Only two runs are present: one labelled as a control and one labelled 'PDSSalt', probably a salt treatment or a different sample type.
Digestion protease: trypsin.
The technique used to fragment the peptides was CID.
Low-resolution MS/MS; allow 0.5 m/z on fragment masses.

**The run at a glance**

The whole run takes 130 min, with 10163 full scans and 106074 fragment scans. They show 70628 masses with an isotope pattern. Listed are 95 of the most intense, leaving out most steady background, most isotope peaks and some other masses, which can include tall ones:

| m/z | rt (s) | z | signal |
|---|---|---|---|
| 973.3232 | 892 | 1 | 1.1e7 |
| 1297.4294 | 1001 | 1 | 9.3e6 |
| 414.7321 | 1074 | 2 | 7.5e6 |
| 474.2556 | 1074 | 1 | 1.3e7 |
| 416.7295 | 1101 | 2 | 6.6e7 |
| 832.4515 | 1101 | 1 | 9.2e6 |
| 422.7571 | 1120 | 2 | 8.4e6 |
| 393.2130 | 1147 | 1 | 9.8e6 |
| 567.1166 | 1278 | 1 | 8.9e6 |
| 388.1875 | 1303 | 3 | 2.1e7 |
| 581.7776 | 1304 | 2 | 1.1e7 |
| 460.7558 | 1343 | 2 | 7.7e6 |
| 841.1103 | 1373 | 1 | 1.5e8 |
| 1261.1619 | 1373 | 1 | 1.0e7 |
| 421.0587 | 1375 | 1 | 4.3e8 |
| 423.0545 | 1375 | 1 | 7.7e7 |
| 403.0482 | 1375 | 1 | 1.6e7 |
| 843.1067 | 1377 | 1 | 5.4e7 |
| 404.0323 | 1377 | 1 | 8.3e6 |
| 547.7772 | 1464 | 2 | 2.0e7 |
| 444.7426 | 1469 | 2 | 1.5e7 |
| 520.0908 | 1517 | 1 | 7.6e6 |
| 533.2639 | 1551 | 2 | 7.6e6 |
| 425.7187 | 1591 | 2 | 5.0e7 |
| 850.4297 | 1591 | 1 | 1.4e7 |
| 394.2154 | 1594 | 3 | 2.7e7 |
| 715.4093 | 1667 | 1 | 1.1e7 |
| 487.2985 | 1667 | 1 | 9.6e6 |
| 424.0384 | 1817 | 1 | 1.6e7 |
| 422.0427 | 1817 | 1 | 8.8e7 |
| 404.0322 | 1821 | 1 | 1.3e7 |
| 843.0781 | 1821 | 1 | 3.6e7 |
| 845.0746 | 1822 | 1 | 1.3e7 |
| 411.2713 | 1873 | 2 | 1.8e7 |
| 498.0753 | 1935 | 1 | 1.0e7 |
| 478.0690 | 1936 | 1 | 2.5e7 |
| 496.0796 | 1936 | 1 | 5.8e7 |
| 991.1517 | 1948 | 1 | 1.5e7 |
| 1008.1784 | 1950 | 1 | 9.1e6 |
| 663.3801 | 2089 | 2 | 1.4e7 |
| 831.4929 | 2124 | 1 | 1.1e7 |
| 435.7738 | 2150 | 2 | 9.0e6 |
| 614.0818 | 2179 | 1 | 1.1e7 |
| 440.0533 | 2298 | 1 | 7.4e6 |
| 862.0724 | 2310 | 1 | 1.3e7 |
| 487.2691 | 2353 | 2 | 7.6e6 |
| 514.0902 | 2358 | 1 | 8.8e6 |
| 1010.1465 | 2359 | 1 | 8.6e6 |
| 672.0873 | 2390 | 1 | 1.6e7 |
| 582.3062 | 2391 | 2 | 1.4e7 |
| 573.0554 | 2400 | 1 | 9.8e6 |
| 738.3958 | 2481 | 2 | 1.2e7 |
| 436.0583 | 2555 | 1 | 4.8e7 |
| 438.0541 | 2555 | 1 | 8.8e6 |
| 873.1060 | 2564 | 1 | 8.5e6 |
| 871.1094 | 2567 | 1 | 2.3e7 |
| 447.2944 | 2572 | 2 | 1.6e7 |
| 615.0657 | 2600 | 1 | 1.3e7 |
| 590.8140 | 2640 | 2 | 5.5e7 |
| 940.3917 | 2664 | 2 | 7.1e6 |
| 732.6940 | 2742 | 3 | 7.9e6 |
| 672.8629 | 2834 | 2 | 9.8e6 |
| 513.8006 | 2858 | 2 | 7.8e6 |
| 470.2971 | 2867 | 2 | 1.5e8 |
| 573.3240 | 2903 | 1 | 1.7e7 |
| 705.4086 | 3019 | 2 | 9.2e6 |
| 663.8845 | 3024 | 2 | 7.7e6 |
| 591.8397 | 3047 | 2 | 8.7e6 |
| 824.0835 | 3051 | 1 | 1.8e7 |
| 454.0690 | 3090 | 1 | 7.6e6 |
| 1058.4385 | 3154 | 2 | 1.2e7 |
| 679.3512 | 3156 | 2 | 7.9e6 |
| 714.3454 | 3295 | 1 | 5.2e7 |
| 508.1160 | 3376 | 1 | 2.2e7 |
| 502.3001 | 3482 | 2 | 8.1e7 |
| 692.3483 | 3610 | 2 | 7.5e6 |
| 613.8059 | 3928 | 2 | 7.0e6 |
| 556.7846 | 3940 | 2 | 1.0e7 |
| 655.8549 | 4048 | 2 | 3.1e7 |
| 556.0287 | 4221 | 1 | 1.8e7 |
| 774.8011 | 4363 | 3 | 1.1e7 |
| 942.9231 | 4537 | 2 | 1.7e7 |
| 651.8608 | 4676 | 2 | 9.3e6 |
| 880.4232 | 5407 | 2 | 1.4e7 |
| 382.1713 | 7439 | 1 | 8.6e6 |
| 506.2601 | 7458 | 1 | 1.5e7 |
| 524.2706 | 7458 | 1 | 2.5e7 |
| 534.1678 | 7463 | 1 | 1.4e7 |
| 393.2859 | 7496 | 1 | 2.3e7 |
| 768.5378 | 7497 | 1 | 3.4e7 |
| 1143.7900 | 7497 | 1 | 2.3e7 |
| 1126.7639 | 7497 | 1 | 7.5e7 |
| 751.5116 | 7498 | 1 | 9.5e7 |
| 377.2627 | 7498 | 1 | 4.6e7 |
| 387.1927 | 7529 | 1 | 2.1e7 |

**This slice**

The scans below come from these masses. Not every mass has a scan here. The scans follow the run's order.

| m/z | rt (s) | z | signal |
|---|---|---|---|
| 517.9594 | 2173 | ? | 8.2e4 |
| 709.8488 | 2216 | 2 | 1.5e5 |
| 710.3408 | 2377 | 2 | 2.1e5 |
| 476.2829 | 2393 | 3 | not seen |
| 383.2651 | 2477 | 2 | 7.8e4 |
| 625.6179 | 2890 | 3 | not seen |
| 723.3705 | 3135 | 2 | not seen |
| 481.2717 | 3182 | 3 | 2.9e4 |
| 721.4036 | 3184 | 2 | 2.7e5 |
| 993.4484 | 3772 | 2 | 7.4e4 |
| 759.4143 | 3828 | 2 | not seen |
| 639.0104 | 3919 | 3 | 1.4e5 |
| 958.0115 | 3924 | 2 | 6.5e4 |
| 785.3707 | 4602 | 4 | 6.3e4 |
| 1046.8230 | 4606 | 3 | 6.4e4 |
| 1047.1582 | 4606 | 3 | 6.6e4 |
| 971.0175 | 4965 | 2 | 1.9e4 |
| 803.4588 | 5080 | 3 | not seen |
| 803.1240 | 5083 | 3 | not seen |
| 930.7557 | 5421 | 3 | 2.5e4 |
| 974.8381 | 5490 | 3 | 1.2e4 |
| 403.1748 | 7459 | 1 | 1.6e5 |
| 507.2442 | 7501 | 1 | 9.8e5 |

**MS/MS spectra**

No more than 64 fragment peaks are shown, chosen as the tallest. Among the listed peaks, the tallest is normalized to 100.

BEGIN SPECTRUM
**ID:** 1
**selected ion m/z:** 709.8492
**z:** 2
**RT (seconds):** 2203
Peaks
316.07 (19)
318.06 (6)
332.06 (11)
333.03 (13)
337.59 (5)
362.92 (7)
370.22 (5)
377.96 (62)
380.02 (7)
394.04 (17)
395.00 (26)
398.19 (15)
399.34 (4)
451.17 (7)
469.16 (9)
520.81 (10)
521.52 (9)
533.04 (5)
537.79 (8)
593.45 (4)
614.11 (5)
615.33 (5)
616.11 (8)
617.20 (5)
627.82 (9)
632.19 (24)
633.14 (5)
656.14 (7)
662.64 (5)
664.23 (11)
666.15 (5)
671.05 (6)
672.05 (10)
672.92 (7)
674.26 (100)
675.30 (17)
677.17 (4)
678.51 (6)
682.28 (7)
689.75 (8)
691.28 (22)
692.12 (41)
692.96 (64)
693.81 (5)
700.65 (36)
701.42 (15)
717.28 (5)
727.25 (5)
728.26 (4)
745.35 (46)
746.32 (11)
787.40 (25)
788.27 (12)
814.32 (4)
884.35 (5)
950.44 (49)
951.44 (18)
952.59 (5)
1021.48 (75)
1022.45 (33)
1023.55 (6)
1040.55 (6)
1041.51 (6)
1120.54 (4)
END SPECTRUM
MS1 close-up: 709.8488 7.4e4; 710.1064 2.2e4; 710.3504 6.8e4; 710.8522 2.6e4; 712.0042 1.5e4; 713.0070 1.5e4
Assignments: 318.06 is y(3), 674.26 is y(7), 337.59 is y(7) 2+, 787.40 is y(8), 950.44 is y(9), 1021.48 is y(10), 1120.54 is y(11), 398.19 is b(4), 469.16 is b(5), 632.19 is b(6), 745.35 is b(7), 451.17 is b(5)-H2O, 370.22 is a(4), 700.65 is precursor-H2O 2+, 399.34 is b(4) M+1, 633.14 is b(6) M+1, 675.30 is y(7) M+1, 746.32 is b(7) M+1, 788.27 is y(8) M+1, 951.44 is y(9) M+1, 1022.45 is y(10) M+1
Assignment: SPNVAYIPSGDNGK [99%]

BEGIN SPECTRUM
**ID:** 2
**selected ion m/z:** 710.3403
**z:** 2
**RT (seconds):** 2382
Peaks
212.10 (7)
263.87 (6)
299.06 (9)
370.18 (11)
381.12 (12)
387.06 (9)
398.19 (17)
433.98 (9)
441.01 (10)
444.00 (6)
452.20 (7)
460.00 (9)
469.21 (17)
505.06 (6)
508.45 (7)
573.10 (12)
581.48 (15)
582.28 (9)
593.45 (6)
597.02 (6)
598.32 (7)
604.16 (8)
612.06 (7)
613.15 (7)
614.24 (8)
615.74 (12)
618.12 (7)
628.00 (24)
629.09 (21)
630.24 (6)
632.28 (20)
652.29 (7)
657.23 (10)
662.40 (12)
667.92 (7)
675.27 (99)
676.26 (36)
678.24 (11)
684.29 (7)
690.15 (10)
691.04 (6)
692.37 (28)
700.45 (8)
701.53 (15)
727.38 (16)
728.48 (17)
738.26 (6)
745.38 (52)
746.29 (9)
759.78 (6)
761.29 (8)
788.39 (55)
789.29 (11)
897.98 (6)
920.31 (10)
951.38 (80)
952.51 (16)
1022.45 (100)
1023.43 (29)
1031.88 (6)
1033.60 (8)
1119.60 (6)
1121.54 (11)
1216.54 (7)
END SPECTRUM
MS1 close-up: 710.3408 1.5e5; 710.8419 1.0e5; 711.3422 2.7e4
Compared with scan 1, this peptide measures about 0.98 Da heavier. The peaks in common include scan 1's b(4), b(5), b(6) and b(7).
Assignments: 675.27 is y(7), 788.39 is y(8), 951.38 is y(9), 1022.45 is y(10), 1121.54 is y(11), 299.06 is b(3), 398.19 is b(4), 469.21 is b(5), 632.28 is b(6), 745.38 is b(7), 1216.54 is b(12), 657.23 is y(7)-H2O, 381.12 is b(4)-NH3, 452.20 is b(5)-NH3, 614.24 is b(6)-H2O, 727.38 is b(7)-H2O, 370.18 is a(4), 701.53 is precursor-H2O 2+, 676.26 is y(7) M+1, 746.29 is b(7) M+1, 789.29 is y(8) M+1, 952.51 is y(9) M+1, 1023.43 is y(10) M+1
Assignment: SPNVAYIPSGDN(deam)GK [95%]

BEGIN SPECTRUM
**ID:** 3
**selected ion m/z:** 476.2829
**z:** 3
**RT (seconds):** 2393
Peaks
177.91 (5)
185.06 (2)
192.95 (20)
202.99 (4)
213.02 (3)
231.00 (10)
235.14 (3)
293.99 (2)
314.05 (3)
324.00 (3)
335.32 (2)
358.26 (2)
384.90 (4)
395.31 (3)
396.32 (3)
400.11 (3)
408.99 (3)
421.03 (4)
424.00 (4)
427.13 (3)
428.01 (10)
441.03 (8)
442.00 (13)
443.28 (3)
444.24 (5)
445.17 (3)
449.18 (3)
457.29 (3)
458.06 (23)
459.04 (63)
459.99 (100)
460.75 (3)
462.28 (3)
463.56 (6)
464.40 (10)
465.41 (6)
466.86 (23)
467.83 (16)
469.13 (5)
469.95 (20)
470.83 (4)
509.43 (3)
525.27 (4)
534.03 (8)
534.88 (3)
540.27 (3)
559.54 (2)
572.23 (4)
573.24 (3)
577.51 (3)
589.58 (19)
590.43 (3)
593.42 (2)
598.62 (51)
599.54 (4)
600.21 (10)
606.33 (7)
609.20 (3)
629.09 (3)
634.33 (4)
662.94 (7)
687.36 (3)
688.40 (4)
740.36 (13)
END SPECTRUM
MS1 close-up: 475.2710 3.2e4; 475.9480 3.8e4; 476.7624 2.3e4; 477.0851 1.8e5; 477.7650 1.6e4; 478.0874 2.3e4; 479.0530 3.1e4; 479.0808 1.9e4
Assignments: 459.04 is y(4), 572.23 is y(5), 534.03 is y(10) 2+, 598.62 is y(11) 2+, 231.00 is b(2), 428.01 is b(8) 2+, 202.99 is a(2), 441.03 is y(8) 2+ or y(4)-H2O, 469.95 is precursor-H2O 3+
Assignment: TEEGKPLVLNVVK as its M+1 isotope [95%]

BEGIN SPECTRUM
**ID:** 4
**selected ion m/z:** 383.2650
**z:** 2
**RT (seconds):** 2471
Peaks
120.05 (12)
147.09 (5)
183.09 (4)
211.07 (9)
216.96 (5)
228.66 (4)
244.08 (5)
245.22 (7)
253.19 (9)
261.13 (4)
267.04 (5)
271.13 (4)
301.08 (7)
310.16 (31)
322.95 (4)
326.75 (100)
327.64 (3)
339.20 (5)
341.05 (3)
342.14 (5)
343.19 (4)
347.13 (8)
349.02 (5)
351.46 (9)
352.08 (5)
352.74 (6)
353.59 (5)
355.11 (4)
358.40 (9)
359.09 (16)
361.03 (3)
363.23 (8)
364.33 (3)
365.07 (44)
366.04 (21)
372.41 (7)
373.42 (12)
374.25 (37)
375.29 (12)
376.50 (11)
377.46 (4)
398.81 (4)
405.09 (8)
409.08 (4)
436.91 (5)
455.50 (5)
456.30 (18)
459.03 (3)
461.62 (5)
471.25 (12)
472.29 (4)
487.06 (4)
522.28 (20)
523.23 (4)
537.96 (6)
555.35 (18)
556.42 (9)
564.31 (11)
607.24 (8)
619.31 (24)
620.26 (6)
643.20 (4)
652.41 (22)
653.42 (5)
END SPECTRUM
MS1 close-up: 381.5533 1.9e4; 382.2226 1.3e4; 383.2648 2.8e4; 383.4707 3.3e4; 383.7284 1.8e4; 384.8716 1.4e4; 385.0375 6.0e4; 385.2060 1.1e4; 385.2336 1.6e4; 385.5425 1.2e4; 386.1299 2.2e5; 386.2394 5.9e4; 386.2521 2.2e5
Assignments: 147.09 is y(1), 244.08 is y(2), 456.30 is y(4), 555.35 is y(5), 652.41 is y(6), 326.75 is y(6) 2+, 211.07 is b(2), 310.16 is b(3), 522.28 is b(5), 619.31 is b(6), 339.20 is y(3)-H2O, 183.09 is a(2), 374.25 is precursor-H2O 2+, 523.23 is b(5) M+1, 556.42 is y(5) M+1, 620.26 is b(6) M+1, 653.42 is y(6) M+1
Assignment: LPVVIPK [70%]

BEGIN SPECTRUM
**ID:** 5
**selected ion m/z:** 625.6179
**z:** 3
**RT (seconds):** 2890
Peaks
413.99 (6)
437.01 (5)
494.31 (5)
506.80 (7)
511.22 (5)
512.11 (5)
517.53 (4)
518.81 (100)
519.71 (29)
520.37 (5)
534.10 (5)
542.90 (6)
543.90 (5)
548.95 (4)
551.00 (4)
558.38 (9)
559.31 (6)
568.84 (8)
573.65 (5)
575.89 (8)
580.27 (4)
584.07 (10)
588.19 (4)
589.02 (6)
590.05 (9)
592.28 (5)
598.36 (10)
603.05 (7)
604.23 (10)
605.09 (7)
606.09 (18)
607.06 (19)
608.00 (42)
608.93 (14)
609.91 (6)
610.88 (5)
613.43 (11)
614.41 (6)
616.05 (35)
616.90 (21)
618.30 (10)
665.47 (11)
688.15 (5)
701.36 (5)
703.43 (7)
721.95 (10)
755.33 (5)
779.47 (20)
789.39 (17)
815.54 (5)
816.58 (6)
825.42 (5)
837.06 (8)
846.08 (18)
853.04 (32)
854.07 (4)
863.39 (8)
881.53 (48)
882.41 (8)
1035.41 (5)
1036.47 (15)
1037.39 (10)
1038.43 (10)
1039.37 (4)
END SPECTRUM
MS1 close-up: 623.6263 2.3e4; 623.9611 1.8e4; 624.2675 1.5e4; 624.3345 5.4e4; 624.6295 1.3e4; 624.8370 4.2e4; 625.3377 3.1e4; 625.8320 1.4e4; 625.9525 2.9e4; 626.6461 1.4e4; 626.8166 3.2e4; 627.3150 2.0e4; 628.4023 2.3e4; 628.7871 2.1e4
Assignments: 755.33 is y(6), 506.80 is y(8) 2+, 608.00 is y(10) 2+, 665.47 is y(11) 2+, 721.95 is y(12) 2+, 779.47 is y(13) 2+, 853.04 is y(14) 2+, 881.53 is y(15) 2+, 863.39 is b(8), 618.30 is b(11) 2+
Assignment: IGFDLDSDEKDTSYNR [99%]

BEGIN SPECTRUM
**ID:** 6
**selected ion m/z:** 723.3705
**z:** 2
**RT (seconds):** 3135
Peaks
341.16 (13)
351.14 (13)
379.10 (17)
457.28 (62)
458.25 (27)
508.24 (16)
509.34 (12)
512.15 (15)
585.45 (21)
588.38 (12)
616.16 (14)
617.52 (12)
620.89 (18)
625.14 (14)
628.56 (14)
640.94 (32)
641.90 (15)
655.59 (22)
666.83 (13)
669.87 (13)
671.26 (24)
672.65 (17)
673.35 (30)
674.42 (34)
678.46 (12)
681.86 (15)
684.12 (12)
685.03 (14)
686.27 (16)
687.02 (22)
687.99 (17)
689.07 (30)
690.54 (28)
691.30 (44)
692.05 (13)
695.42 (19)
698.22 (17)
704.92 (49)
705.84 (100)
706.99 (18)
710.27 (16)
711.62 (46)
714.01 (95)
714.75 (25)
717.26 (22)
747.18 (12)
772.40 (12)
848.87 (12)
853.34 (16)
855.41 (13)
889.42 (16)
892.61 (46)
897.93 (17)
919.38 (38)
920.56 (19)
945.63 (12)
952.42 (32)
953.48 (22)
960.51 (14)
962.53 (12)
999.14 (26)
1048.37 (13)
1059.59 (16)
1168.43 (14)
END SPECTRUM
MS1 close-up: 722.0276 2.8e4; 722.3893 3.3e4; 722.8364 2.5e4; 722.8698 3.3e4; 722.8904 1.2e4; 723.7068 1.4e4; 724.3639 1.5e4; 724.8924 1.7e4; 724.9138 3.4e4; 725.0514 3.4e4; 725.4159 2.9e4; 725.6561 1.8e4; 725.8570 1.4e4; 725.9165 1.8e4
Assignments: 457.28 is y(4), 772.40 is y(7), 919.38 is y(8), 1048.37 is y(9), 673.35 is b(6), 889.42 is b(8), 379.10 is b(4)-H2O, 508.24 is b(5)-H2O, 714.01 is precursor-H2O 2+, 920.56 is y(8) M+1
Assignment: EPAVEFDTVPNVK as its M+1 isotope [75%]

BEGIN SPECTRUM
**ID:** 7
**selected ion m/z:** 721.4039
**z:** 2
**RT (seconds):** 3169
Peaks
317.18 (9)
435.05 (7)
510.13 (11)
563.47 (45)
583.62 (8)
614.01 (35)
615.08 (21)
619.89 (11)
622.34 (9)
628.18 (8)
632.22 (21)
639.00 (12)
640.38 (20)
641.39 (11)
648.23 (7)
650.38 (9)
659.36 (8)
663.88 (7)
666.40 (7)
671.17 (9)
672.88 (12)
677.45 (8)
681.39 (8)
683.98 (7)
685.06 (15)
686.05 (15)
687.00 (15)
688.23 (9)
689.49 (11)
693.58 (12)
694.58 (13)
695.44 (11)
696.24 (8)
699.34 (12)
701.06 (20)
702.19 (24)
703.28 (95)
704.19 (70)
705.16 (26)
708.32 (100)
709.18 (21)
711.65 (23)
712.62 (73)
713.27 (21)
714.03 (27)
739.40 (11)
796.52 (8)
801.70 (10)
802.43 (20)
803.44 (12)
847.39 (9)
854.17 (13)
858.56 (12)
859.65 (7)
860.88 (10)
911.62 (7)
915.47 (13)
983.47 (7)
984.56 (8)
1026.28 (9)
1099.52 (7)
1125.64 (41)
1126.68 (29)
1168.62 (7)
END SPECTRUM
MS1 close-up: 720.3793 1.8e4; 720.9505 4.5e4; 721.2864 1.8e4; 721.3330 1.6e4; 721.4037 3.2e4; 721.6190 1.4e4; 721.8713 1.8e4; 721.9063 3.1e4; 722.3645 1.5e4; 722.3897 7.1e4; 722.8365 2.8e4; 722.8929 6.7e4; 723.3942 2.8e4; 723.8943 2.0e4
Assignments: 632.22 is y(6), 703.28 is y(7), 802.43 is y(8), 915.47 is y(9), 1125.64 is y(11), 563.47 is y(11) 2+, 614.01 is y(12) 2+, 640.38 is b(7), 739.40 is b(8), 911.62 is b(10), 622.34 is b(7)-H2O, 1168.62 is a(13), 317.18 is y(3) or b(4), 712.62 is precursor-H2O 2+, 641.39 is b(7) M+1, 803.44 is y(8) M+1, 1126.68 is y(11) M+1
Assignment: SGATPILVATDVAAR [99%]

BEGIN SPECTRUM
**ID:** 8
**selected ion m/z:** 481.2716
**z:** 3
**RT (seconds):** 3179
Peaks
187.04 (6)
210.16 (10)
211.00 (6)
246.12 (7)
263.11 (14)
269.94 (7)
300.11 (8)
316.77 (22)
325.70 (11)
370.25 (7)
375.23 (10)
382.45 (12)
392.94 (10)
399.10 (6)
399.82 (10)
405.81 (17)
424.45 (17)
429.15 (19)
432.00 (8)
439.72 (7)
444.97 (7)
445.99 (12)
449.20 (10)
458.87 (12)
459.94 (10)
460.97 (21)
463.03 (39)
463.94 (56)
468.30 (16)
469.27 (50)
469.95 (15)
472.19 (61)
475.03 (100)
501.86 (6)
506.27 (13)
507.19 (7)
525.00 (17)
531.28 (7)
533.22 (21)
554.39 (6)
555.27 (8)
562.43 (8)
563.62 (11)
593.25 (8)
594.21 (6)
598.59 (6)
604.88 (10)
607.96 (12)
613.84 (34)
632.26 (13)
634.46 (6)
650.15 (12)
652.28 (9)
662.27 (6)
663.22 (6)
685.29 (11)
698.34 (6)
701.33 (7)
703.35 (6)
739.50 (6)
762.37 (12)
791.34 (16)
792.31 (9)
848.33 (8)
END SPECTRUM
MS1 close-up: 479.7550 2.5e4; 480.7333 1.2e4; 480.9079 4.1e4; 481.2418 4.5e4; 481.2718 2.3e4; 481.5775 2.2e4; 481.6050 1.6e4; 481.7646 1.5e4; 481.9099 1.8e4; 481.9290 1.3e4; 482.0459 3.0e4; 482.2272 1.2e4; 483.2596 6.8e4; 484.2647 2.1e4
Assignments: 632.26 is y(6), 613.84 is y(12) 2+, 405.81 is b(9) 2+, 598.59 is b(13) 2+, 316.77 is b(4) or y(3), 563.62 is y(11) 2+ or b(12) 2+, 475.03 is precursor-H2O 3+
Assignment: SGATPILVATDVAAR [90%]

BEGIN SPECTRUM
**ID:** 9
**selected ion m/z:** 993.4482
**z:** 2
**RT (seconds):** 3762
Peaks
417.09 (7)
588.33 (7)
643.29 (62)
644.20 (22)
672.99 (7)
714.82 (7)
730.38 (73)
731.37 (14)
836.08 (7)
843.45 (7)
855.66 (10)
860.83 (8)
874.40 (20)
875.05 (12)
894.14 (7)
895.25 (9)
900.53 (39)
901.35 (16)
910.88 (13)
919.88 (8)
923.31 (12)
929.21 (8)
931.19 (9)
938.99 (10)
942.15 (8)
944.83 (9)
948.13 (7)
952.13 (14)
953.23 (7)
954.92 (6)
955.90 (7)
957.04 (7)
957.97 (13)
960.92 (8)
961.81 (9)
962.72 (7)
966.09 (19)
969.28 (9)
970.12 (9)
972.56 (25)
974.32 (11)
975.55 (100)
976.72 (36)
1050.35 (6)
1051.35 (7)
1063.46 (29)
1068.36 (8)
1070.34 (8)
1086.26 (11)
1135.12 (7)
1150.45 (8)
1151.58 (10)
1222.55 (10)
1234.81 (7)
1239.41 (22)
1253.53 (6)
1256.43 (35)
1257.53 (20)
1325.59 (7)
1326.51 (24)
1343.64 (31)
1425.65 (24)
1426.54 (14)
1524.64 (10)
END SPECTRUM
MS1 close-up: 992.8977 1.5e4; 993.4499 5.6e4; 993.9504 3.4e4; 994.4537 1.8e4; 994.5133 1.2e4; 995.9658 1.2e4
Assignments: 417.09 is y(3), 643.29 is y(5), 730.38 is y(6), 843.45 is y(7), 900.53 is y(8), 1063.46 is y(9), 1150.45 is y(10), 1425.65 is y(12), 1524.64 is y(13), 855.66 is y(15) 2+, 929.21 is y(16) 2+, 836.08 is b(7), 923.31 is b(8), 1086.26 is b(9), 1256.43 is b(11), 1343.64 is b(12), 919.88 is y(16)-H2O 2+, 1068.36 is b(9)-H2O, 1239.41 is b(11)-NH3, 1325.59 is b(12)-H2O, 1326.51 is b(12)-NH3, 644.20 is y(5) M+1, 731.37 is y(6) M+1, 901.35 is y(8) M+1, 1257.53 is b(11) M+1, 1426.54 is y(12) M+1
Assignment: EFANVDC(cam)SYGLSPEELR [99%]

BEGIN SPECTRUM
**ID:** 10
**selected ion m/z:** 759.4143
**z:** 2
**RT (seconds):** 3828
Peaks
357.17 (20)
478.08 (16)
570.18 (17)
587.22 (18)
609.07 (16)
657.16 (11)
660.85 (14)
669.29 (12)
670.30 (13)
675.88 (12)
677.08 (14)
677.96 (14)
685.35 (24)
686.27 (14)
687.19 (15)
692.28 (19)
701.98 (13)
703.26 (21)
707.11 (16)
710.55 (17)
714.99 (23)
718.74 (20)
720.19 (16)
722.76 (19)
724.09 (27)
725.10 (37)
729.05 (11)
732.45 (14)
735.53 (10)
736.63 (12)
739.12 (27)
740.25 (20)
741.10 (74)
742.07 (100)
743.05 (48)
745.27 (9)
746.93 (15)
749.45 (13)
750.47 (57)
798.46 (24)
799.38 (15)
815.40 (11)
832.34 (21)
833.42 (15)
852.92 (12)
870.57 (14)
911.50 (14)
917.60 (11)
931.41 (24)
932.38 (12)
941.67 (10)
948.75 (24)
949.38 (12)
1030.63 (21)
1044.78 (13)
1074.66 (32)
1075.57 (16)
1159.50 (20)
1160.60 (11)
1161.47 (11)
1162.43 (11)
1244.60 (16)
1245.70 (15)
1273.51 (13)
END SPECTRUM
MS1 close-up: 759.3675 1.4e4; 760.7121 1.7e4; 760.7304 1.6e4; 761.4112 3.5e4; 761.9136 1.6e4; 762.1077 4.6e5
Assignments: 570.18 is y(5), 685.35 is y(6), 798.46 is y(7), 911.50 is y(8), 1074.66 is y(9), 1244.60 is y(11), 720.19 is b(7), 1159.50 is b(11), 815.40 is b(8)-H2O, 750.47 is precursor-H2O 2+, 799.38 is y(7) M+1, 1075.57 is y(9) M+1, 1160.60 is b(11) M+1, 1245.70 is y(11) M+1
Assignment: ESGAVYLIDNPIVK [99%]

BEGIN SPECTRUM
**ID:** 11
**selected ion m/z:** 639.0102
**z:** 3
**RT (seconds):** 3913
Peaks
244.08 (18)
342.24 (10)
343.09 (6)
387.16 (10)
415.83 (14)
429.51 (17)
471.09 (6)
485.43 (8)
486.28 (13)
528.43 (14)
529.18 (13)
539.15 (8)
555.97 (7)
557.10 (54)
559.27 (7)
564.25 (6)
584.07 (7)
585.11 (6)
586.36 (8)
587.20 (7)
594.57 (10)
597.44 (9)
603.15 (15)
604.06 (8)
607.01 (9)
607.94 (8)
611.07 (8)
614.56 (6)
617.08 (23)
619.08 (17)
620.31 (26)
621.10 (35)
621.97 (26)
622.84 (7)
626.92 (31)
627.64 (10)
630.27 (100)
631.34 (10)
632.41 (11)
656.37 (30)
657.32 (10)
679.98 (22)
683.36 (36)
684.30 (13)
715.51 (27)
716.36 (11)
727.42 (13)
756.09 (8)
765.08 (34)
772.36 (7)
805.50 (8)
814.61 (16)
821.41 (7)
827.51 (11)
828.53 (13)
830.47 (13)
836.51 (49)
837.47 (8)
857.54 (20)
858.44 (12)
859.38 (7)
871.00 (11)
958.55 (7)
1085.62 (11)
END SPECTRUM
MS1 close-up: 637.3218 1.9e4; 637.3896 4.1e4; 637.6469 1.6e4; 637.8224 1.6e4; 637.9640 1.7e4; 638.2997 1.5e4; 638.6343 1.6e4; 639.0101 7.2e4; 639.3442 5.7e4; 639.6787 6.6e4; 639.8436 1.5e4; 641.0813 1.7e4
Assignments: 244.08 is y(2), 586.36 is y(5), 683.36 is y(6), 342.24 is y(6) 2+, 830.47 is y(7), 415.83 is y(7) 2+, 958.55 is y(8), 630.27 is y(11) 2+, 679.98 is y(12) 2+, 715.51 is y(13) 2+, 765.08 is y(14) 2+, 814.61 is y(15) 2+, 871.00 is y(16) 2+, 387.16 is b(4), 486.28 is b(5), 656.37 is b(7), 727.42 is b(8), 828.53 is b(9), 1085.62 is b(11), 617.08 is b(12) 2+, 836.51 is b(16) 2+, 827.51 is b(16)-H2O 2+, 657.32 is b(7) M+1, 684.30 is y(6) M+1
Assignment: SSLVVAVATEQFPENVPK [99%]

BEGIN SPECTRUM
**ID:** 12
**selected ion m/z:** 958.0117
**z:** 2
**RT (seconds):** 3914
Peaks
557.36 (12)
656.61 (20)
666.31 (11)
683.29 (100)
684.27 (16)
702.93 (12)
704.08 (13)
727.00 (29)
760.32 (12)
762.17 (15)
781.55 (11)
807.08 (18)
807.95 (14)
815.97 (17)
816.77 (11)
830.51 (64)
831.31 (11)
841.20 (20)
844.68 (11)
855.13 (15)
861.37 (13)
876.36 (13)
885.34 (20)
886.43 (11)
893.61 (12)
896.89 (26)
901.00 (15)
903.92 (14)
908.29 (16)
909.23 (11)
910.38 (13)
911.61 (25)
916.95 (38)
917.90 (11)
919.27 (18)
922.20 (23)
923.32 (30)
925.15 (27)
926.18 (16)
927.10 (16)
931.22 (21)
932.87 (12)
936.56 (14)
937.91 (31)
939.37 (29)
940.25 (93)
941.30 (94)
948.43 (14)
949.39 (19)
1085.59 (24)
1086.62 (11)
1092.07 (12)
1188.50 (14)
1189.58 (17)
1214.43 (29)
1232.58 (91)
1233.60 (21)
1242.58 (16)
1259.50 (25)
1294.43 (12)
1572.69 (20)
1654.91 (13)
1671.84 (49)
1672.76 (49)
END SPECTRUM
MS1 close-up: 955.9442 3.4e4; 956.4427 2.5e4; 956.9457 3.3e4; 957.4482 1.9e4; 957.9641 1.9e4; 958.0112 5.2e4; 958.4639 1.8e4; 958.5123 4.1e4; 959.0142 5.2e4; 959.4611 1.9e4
Same neutral mass as scan 11, at another charge and at about the same time. Recurring here: that scan's b(11), y(6) and y(7).
Assignments: 683.29 is y(6), 830.51 is y(7), 1188.50 is y(10), 1259.50 is y(11), 557.36 is b(6), 1085.59 is b(11), 1232.58 is b(12), 1572.69 is b(15), 1671.84 is b(16), 666.31 is y(6)-NH3, 1242.58 is y(11)-NH3, 939.37 is b(10)-H2O, 684.27 is y(6) M+1, 831.31 is y(7) M+1, 1086.62 is b(11) M+1, 1233.60 is b(12) M+1, 1672.76 is b(16) M+1
Assignment: SSLVVAVATEQFPENVPK [90%]

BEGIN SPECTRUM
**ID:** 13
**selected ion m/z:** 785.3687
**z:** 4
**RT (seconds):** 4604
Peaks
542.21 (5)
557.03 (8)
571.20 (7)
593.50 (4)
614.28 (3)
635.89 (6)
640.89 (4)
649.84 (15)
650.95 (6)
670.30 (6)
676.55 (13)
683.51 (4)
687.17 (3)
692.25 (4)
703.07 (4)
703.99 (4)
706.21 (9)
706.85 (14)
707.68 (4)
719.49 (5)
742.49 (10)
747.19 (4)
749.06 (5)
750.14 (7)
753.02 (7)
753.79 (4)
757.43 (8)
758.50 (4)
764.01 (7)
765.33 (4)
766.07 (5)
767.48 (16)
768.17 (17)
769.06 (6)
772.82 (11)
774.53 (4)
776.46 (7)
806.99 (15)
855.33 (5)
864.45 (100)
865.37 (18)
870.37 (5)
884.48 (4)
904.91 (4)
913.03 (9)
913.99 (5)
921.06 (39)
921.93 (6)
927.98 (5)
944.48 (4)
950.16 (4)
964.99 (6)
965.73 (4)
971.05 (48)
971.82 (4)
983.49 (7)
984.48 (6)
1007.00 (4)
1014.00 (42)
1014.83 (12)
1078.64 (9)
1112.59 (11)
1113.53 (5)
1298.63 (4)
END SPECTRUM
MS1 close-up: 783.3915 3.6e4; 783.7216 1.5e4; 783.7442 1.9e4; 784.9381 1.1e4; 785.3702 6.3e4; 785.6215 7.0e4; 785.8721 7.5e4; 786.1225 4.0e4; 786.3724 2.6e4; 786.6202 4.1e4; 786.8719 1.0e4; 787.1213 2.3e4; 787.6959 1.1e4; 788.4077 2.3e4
Assignments: 742.49 is y(12) 2+, 806.99 is y(13) 2+, 864.45 is y(14) 2+, 921.06 is y(15) 2+, 676.55 is y(16) 3+, 1078.64 is y(17) 2+, 971.05 is y(24) 3+, 542.21 is b(5), 670.30 is b(6), 870.37 is b(8), 983.49 is b(9), 1112.59 is b(10), 1298.63 is b(11), 649.84 is b(11) 2+, 706.85 is b(12) 2+, 764.01 is b(13) 2+, 1014.00 is y(16) 2+ or y(25) 3+, 1113.53 is b(10) M+1
Assignment: VEEALKEALEWLDENQTAEKEDYEEK [99%]

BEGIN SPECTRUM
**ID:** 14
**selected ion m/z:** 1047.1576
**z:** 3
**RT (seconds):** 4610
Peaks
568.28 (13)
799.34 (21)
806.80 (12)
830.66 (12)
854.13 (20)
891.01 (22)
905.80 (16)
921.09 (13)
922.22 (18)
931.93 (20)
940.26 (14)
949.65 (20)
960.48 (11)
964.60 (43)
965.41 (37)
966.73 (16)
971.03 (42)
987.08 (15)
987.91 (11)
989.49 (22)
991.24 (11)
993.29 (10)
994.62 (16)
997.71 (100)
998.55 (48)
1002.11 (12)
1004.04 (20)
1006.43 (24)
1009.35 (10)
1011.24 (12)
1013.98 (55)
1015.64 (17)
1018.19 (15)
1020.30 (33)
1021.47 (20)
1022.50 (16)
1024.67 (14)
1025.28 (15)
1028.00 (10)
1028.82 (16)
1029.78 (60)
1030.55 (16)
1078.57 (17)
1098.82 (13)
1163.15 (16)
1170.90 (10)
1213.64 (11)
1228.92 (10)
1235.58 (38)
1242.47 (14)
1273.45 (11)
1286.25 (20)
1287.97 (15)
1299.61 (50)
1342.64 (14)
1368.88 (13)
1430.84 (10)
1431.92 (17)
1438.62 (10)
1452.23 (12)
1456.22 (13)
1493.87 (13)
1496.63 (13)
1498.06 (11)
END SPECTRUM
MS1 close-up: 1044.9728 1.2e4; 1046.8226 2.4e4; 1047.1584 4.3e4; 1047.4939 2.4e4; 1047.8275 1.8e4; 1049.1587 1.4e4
Assignments: 568.28 is y(4), 806.80 is y(13) 2+, 921.09 is y(15) 2+, 1078.57 is y(17) 2+, 1170.90 is y(19) 2+, 971.03 is y(24) 3+, 799.34 is b(7), 949.65 is b(16) 2+, 1228.92 is b(21) 2+, 1286.25 is b(22) 2+, 1496.63 is b(25) 2+, 1013.98 is y(16) 2+ or y(25) 3+
Assignment: VEEALKEALEWLDENQTAEKEDYEEK as its M+1 isotope [85%]

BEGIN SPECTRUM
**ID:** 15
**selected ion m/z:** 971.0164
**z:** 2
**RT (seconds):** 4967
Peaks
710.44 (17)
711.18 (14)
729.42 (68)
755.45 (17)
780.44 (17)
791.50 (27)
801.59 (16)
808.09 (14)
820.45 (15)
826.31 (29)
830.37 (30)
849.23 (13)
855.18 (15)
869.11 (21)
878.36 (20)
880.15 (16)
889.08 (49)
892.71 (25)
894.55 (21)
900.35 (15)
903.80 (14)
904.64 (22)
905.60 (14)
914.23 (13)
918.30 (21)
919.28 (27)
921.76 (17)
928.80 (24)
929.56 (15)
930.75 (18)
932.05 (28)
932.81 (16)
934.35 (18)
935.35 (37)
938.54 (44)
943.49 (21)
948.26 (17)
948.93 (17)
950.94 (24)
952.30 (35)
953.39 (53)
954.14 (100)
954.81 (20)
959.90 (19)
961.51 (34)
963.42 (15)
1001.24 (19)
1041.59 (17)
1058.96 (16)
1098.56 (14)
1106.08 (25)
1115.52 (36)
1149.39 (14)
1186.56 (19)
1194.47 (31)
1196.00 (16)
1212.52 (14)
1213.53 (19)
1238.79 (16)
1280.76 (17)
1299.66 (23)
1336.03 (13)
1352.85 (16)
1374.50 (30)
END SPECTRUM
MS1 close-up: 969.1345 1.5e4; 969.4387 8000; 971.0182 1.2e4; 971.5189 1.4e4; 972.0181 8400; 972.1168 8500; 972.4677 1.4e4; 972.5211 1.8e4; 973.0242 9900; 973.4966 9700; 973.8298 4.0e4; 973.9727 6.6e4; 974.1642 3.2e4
Assignments: 729.42 is y(7), 830.37 is y(8), 943.49 is y(9), 1115.52 is y(11), 1186.56 is y(12), 1299.66 is y(13), 820.45 is y(16) 2+, 755.45 is b(7)
Assignment: STLLNLLAGDLTPAEGEAR [90%]

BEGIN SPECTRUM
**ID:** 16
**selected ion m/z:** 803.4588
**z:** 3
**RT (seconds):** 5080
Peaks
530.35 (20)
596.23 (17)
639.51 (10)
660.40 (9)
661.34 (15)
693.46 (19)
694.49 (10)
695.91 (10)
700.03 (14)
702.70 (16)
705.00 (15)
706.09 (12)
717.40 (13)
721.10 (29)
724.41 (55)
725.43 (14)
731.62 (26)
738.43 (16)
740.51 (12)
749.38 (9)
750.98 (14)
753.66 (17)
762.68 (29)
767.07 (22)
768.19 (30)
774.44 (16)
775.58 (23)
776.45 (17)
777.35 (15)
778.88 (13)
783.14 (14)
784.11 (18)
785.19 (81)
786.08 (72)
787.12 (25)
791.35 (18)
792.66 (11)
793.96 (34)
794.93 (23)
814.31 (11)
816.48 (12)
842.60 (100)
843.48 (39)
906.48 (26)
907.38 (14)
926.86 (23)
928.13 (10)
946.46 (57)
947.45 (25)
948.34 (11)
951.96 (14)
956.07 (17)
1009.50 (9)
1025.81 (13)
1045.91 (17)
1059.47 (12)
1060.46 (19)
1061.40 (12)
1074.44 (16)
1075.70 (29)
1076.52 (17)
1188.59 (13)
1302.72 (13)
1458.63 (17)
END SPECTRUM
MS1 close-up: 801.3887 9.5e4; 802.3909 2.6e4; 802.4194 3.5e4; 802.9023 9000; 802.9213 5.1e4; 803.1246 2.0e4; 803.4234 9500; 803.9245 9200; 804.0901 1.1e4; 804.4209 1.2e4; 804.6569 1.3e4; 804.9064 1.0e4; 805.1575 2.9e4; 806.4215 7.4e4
Assignments: 946.46 is y(10), 1059.47 is y(11), 1188.59 is y(12), 700.03 is y(14) 2+, 793.96 is y(16) 2+, 842.60 is y(17) 2+, 906.48 is y(19) 2+, 956.07 is y(20) 2+, 596.23 is b(6), 724.41 is b(8), 1009.50 is b(11), 731.62 is b(15) 2+, 1074.44 is b(22) 2+, 785.19 is y(16)-H2O 2+, 725.43 is b(8) M+1, 947.45 is y(10) M+1
Assignment: GQLVVVGAPSTPLELPAYAIIGGGK as its M+1 isotope [90%]

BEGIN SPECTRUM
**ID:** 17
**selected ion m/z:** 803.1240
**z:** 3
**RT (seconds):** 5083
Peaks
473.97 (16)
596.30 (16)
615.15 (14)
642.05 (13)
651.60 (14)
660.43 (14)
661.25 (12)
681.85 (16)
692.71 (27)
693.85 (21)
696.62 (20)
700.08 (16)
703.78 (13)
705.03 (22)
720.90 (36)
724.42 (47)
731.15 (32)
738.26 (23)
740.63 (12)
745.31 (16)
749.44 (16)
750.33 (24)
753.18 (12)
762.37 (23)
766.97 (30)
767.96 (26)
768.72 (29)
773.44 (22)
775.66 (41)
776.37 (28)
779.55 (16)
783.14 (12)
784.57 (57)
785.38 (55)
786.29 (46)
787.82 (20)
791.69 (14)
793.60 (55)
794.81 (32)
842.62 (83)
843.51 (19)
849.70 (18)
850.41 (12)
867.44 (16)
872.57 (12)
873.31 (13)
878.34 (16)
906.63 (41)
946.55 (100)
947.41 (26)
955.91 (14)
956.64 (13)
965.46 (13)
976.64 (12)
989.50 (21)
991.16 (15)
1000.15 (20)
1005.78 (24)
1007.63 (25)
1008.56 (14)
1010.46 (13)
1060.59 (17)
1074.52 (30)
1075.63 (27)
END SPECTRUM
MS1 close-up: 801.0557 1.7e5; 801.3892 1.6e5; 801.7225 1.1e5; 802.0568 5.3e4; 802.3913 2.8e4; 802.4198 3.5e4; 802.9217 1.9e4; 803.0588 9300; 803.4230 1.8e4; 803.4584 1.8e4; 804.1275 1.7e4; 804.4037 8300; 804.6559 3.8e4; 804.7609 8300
Assignments: 946.55 is y(10), 651.60 is y(13) 2+, 700.08 is y(14) 2+, 750.33 is y(15) 2+, 842.62 is y(17) 2+, 878.34 is y(18) 2+, 906.63 is y(19) 2+, 1005.78 is y(21) 2+, 596.30 is b(6), 724.42 is b(8), 947.41 is y(10) M+1
Assignment: GQLVVVGAPSTPLELPAYAIIGGGK [99%]

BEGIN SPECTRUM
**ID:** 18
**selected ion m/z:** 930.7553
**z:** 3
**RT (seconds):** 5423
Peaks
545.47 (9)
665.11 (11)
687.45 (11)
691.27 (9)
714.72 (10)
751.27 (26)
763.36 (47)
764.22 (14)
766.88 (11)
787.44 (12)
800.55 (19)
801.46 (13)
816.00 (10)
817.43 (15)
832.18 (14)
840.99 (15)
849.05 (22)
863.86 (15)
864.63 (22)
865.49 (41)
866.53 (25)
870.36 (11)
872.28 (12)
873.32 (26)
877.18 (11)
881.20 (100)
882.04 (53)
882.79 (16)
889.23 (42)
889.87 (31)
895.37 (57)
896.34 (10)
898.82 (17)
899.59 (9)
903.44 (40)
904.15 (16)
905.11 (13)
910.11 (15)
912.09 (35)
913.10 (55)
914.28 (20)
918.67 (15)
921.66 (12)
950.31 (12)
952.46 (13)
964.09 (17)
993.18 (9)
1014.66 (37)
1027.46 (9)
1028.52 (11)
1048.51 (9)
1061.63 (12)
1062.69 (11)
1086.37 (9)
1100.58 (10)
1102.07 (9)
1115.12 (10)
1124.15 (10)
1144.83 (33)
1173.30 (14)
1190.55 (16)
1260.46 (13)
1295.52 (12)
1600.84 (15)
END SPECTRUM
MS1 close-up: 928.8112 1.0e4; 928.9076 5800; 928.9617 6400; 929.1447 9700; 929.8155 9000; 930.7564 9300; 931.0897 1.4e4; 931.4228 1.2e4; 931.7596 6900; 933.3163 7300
Assignments: 763.36 is y(6), 864.63 is y(7), 1027.46 is y(8), 1190.55 is y(9), 751.27 is b(14) 2+, 1600.84 is b(15), 964.09 is b(17) 2+, 1014.66 is b(18) 2+, 764.22 is y(6) M+1
Assignment: QGDTSYAQMFTDVGVYYTPAC(cam)IFR [60%]

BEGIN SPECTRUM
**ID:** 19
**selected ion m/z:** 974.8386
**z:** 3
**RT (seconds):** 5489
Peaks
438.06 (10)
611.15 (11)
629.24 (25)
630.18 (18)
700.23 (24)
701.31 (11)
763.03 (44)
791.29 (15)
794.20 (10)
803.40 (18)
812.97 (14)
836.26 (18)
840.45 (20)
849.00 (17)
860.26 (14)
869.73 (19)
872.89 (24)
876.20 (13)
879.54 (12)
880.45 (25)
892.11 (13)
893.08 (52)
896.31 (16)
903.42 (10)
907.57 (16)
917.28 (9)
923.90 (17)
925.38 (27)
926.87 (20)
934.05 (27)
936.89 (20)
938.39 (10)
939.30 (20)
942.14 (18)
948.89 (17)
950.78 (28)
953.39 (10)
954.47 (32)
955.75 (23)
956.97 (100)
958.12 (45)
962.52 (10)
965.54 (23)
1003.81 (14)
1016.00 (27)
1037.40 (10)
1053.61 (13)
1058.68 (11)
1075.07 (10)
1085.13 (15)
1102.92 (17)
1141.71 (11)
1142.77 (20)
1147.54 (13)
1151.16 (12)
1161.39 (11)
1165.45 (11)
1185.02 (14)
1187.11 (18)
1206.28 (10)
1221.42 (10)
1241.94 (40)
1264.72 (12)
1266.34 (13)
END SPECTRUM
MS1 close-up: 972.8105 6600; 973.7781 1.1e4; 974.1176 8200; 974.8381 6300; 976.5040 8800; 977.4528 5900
Assignments: 629.24 is y(6), 700.23 is y(7), 763.03 is y(15) 2+, 869.73 is y(17) 2+, 1141.71 is y(22) 2+, 1185.02 is y(23) 2+, 1241.94 is y(24) 2+, 954.47 is b(18) 2+, 1147.54 is b(22) 2+, 701.31 is y(7) M+1
Assignment: DIIVISGGPWFNVPQGNLDSLAPAAQDK [90%]

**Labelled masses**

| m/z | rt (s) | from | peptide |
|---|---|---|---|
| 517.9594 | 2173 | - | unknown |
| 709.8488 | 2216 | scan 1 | SPNVAYIPSGDNGK |
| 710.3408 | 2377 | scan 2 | SPNVAYIPSGDN(deam)GK |
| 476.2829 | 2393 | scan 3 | TEEGKPLVLNVVK as its M+1 isotope |
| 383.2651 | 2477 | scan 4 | LPVVIPK (uncertain) |
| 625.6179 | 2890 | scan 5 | IGFDLDSDEKDTSYNR |
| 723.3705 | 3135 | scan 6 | EPAVEFDTVPNVK as its M+1 isotope (uncertain) |
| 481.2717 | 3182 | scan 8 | SGATPILVATDVAAR |
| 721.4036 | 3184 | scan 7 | SGATPILVATDVAAR |
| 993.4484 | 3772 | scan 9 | EFANVDC(cam)SYGLSPEELR |
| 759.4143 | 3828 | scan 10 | ESGAVYLIDNPIVK |
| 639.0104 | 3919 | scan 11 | SSLVVAVATEQFPENVPK |
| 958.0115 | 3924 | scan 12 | SSLVVAVATEQFPENVPK |
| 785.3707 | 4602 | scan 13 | VEEALKEALEWLDENQTAEKEDYEEK |
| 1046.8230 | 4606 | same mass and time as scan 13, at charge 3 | VEEALKEALEWLDENQTAEKEDYEEK |
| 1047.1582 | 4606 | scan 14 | VEEALKEALEWLDENQTAEKEDYEEK as its M+1 isotope |
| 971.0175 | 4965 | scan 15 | STLLNLLAGDLTPAEGEAR |
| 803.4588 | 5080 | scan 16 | GQLVVVGAPSTPLELPAYAIIGGGK as its M+1 isotope |
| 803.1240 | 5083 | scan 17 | GQLVVVGAPSTPLELPAYAIIGGGK |
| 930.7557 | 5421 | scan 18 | QGDTSYAQMFTDVGVYYTPAC(cam)IFR (uncertain) |
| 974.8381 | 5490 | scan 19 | DIIVISGGPWFNVPQGNLDSLAPAAQDK |
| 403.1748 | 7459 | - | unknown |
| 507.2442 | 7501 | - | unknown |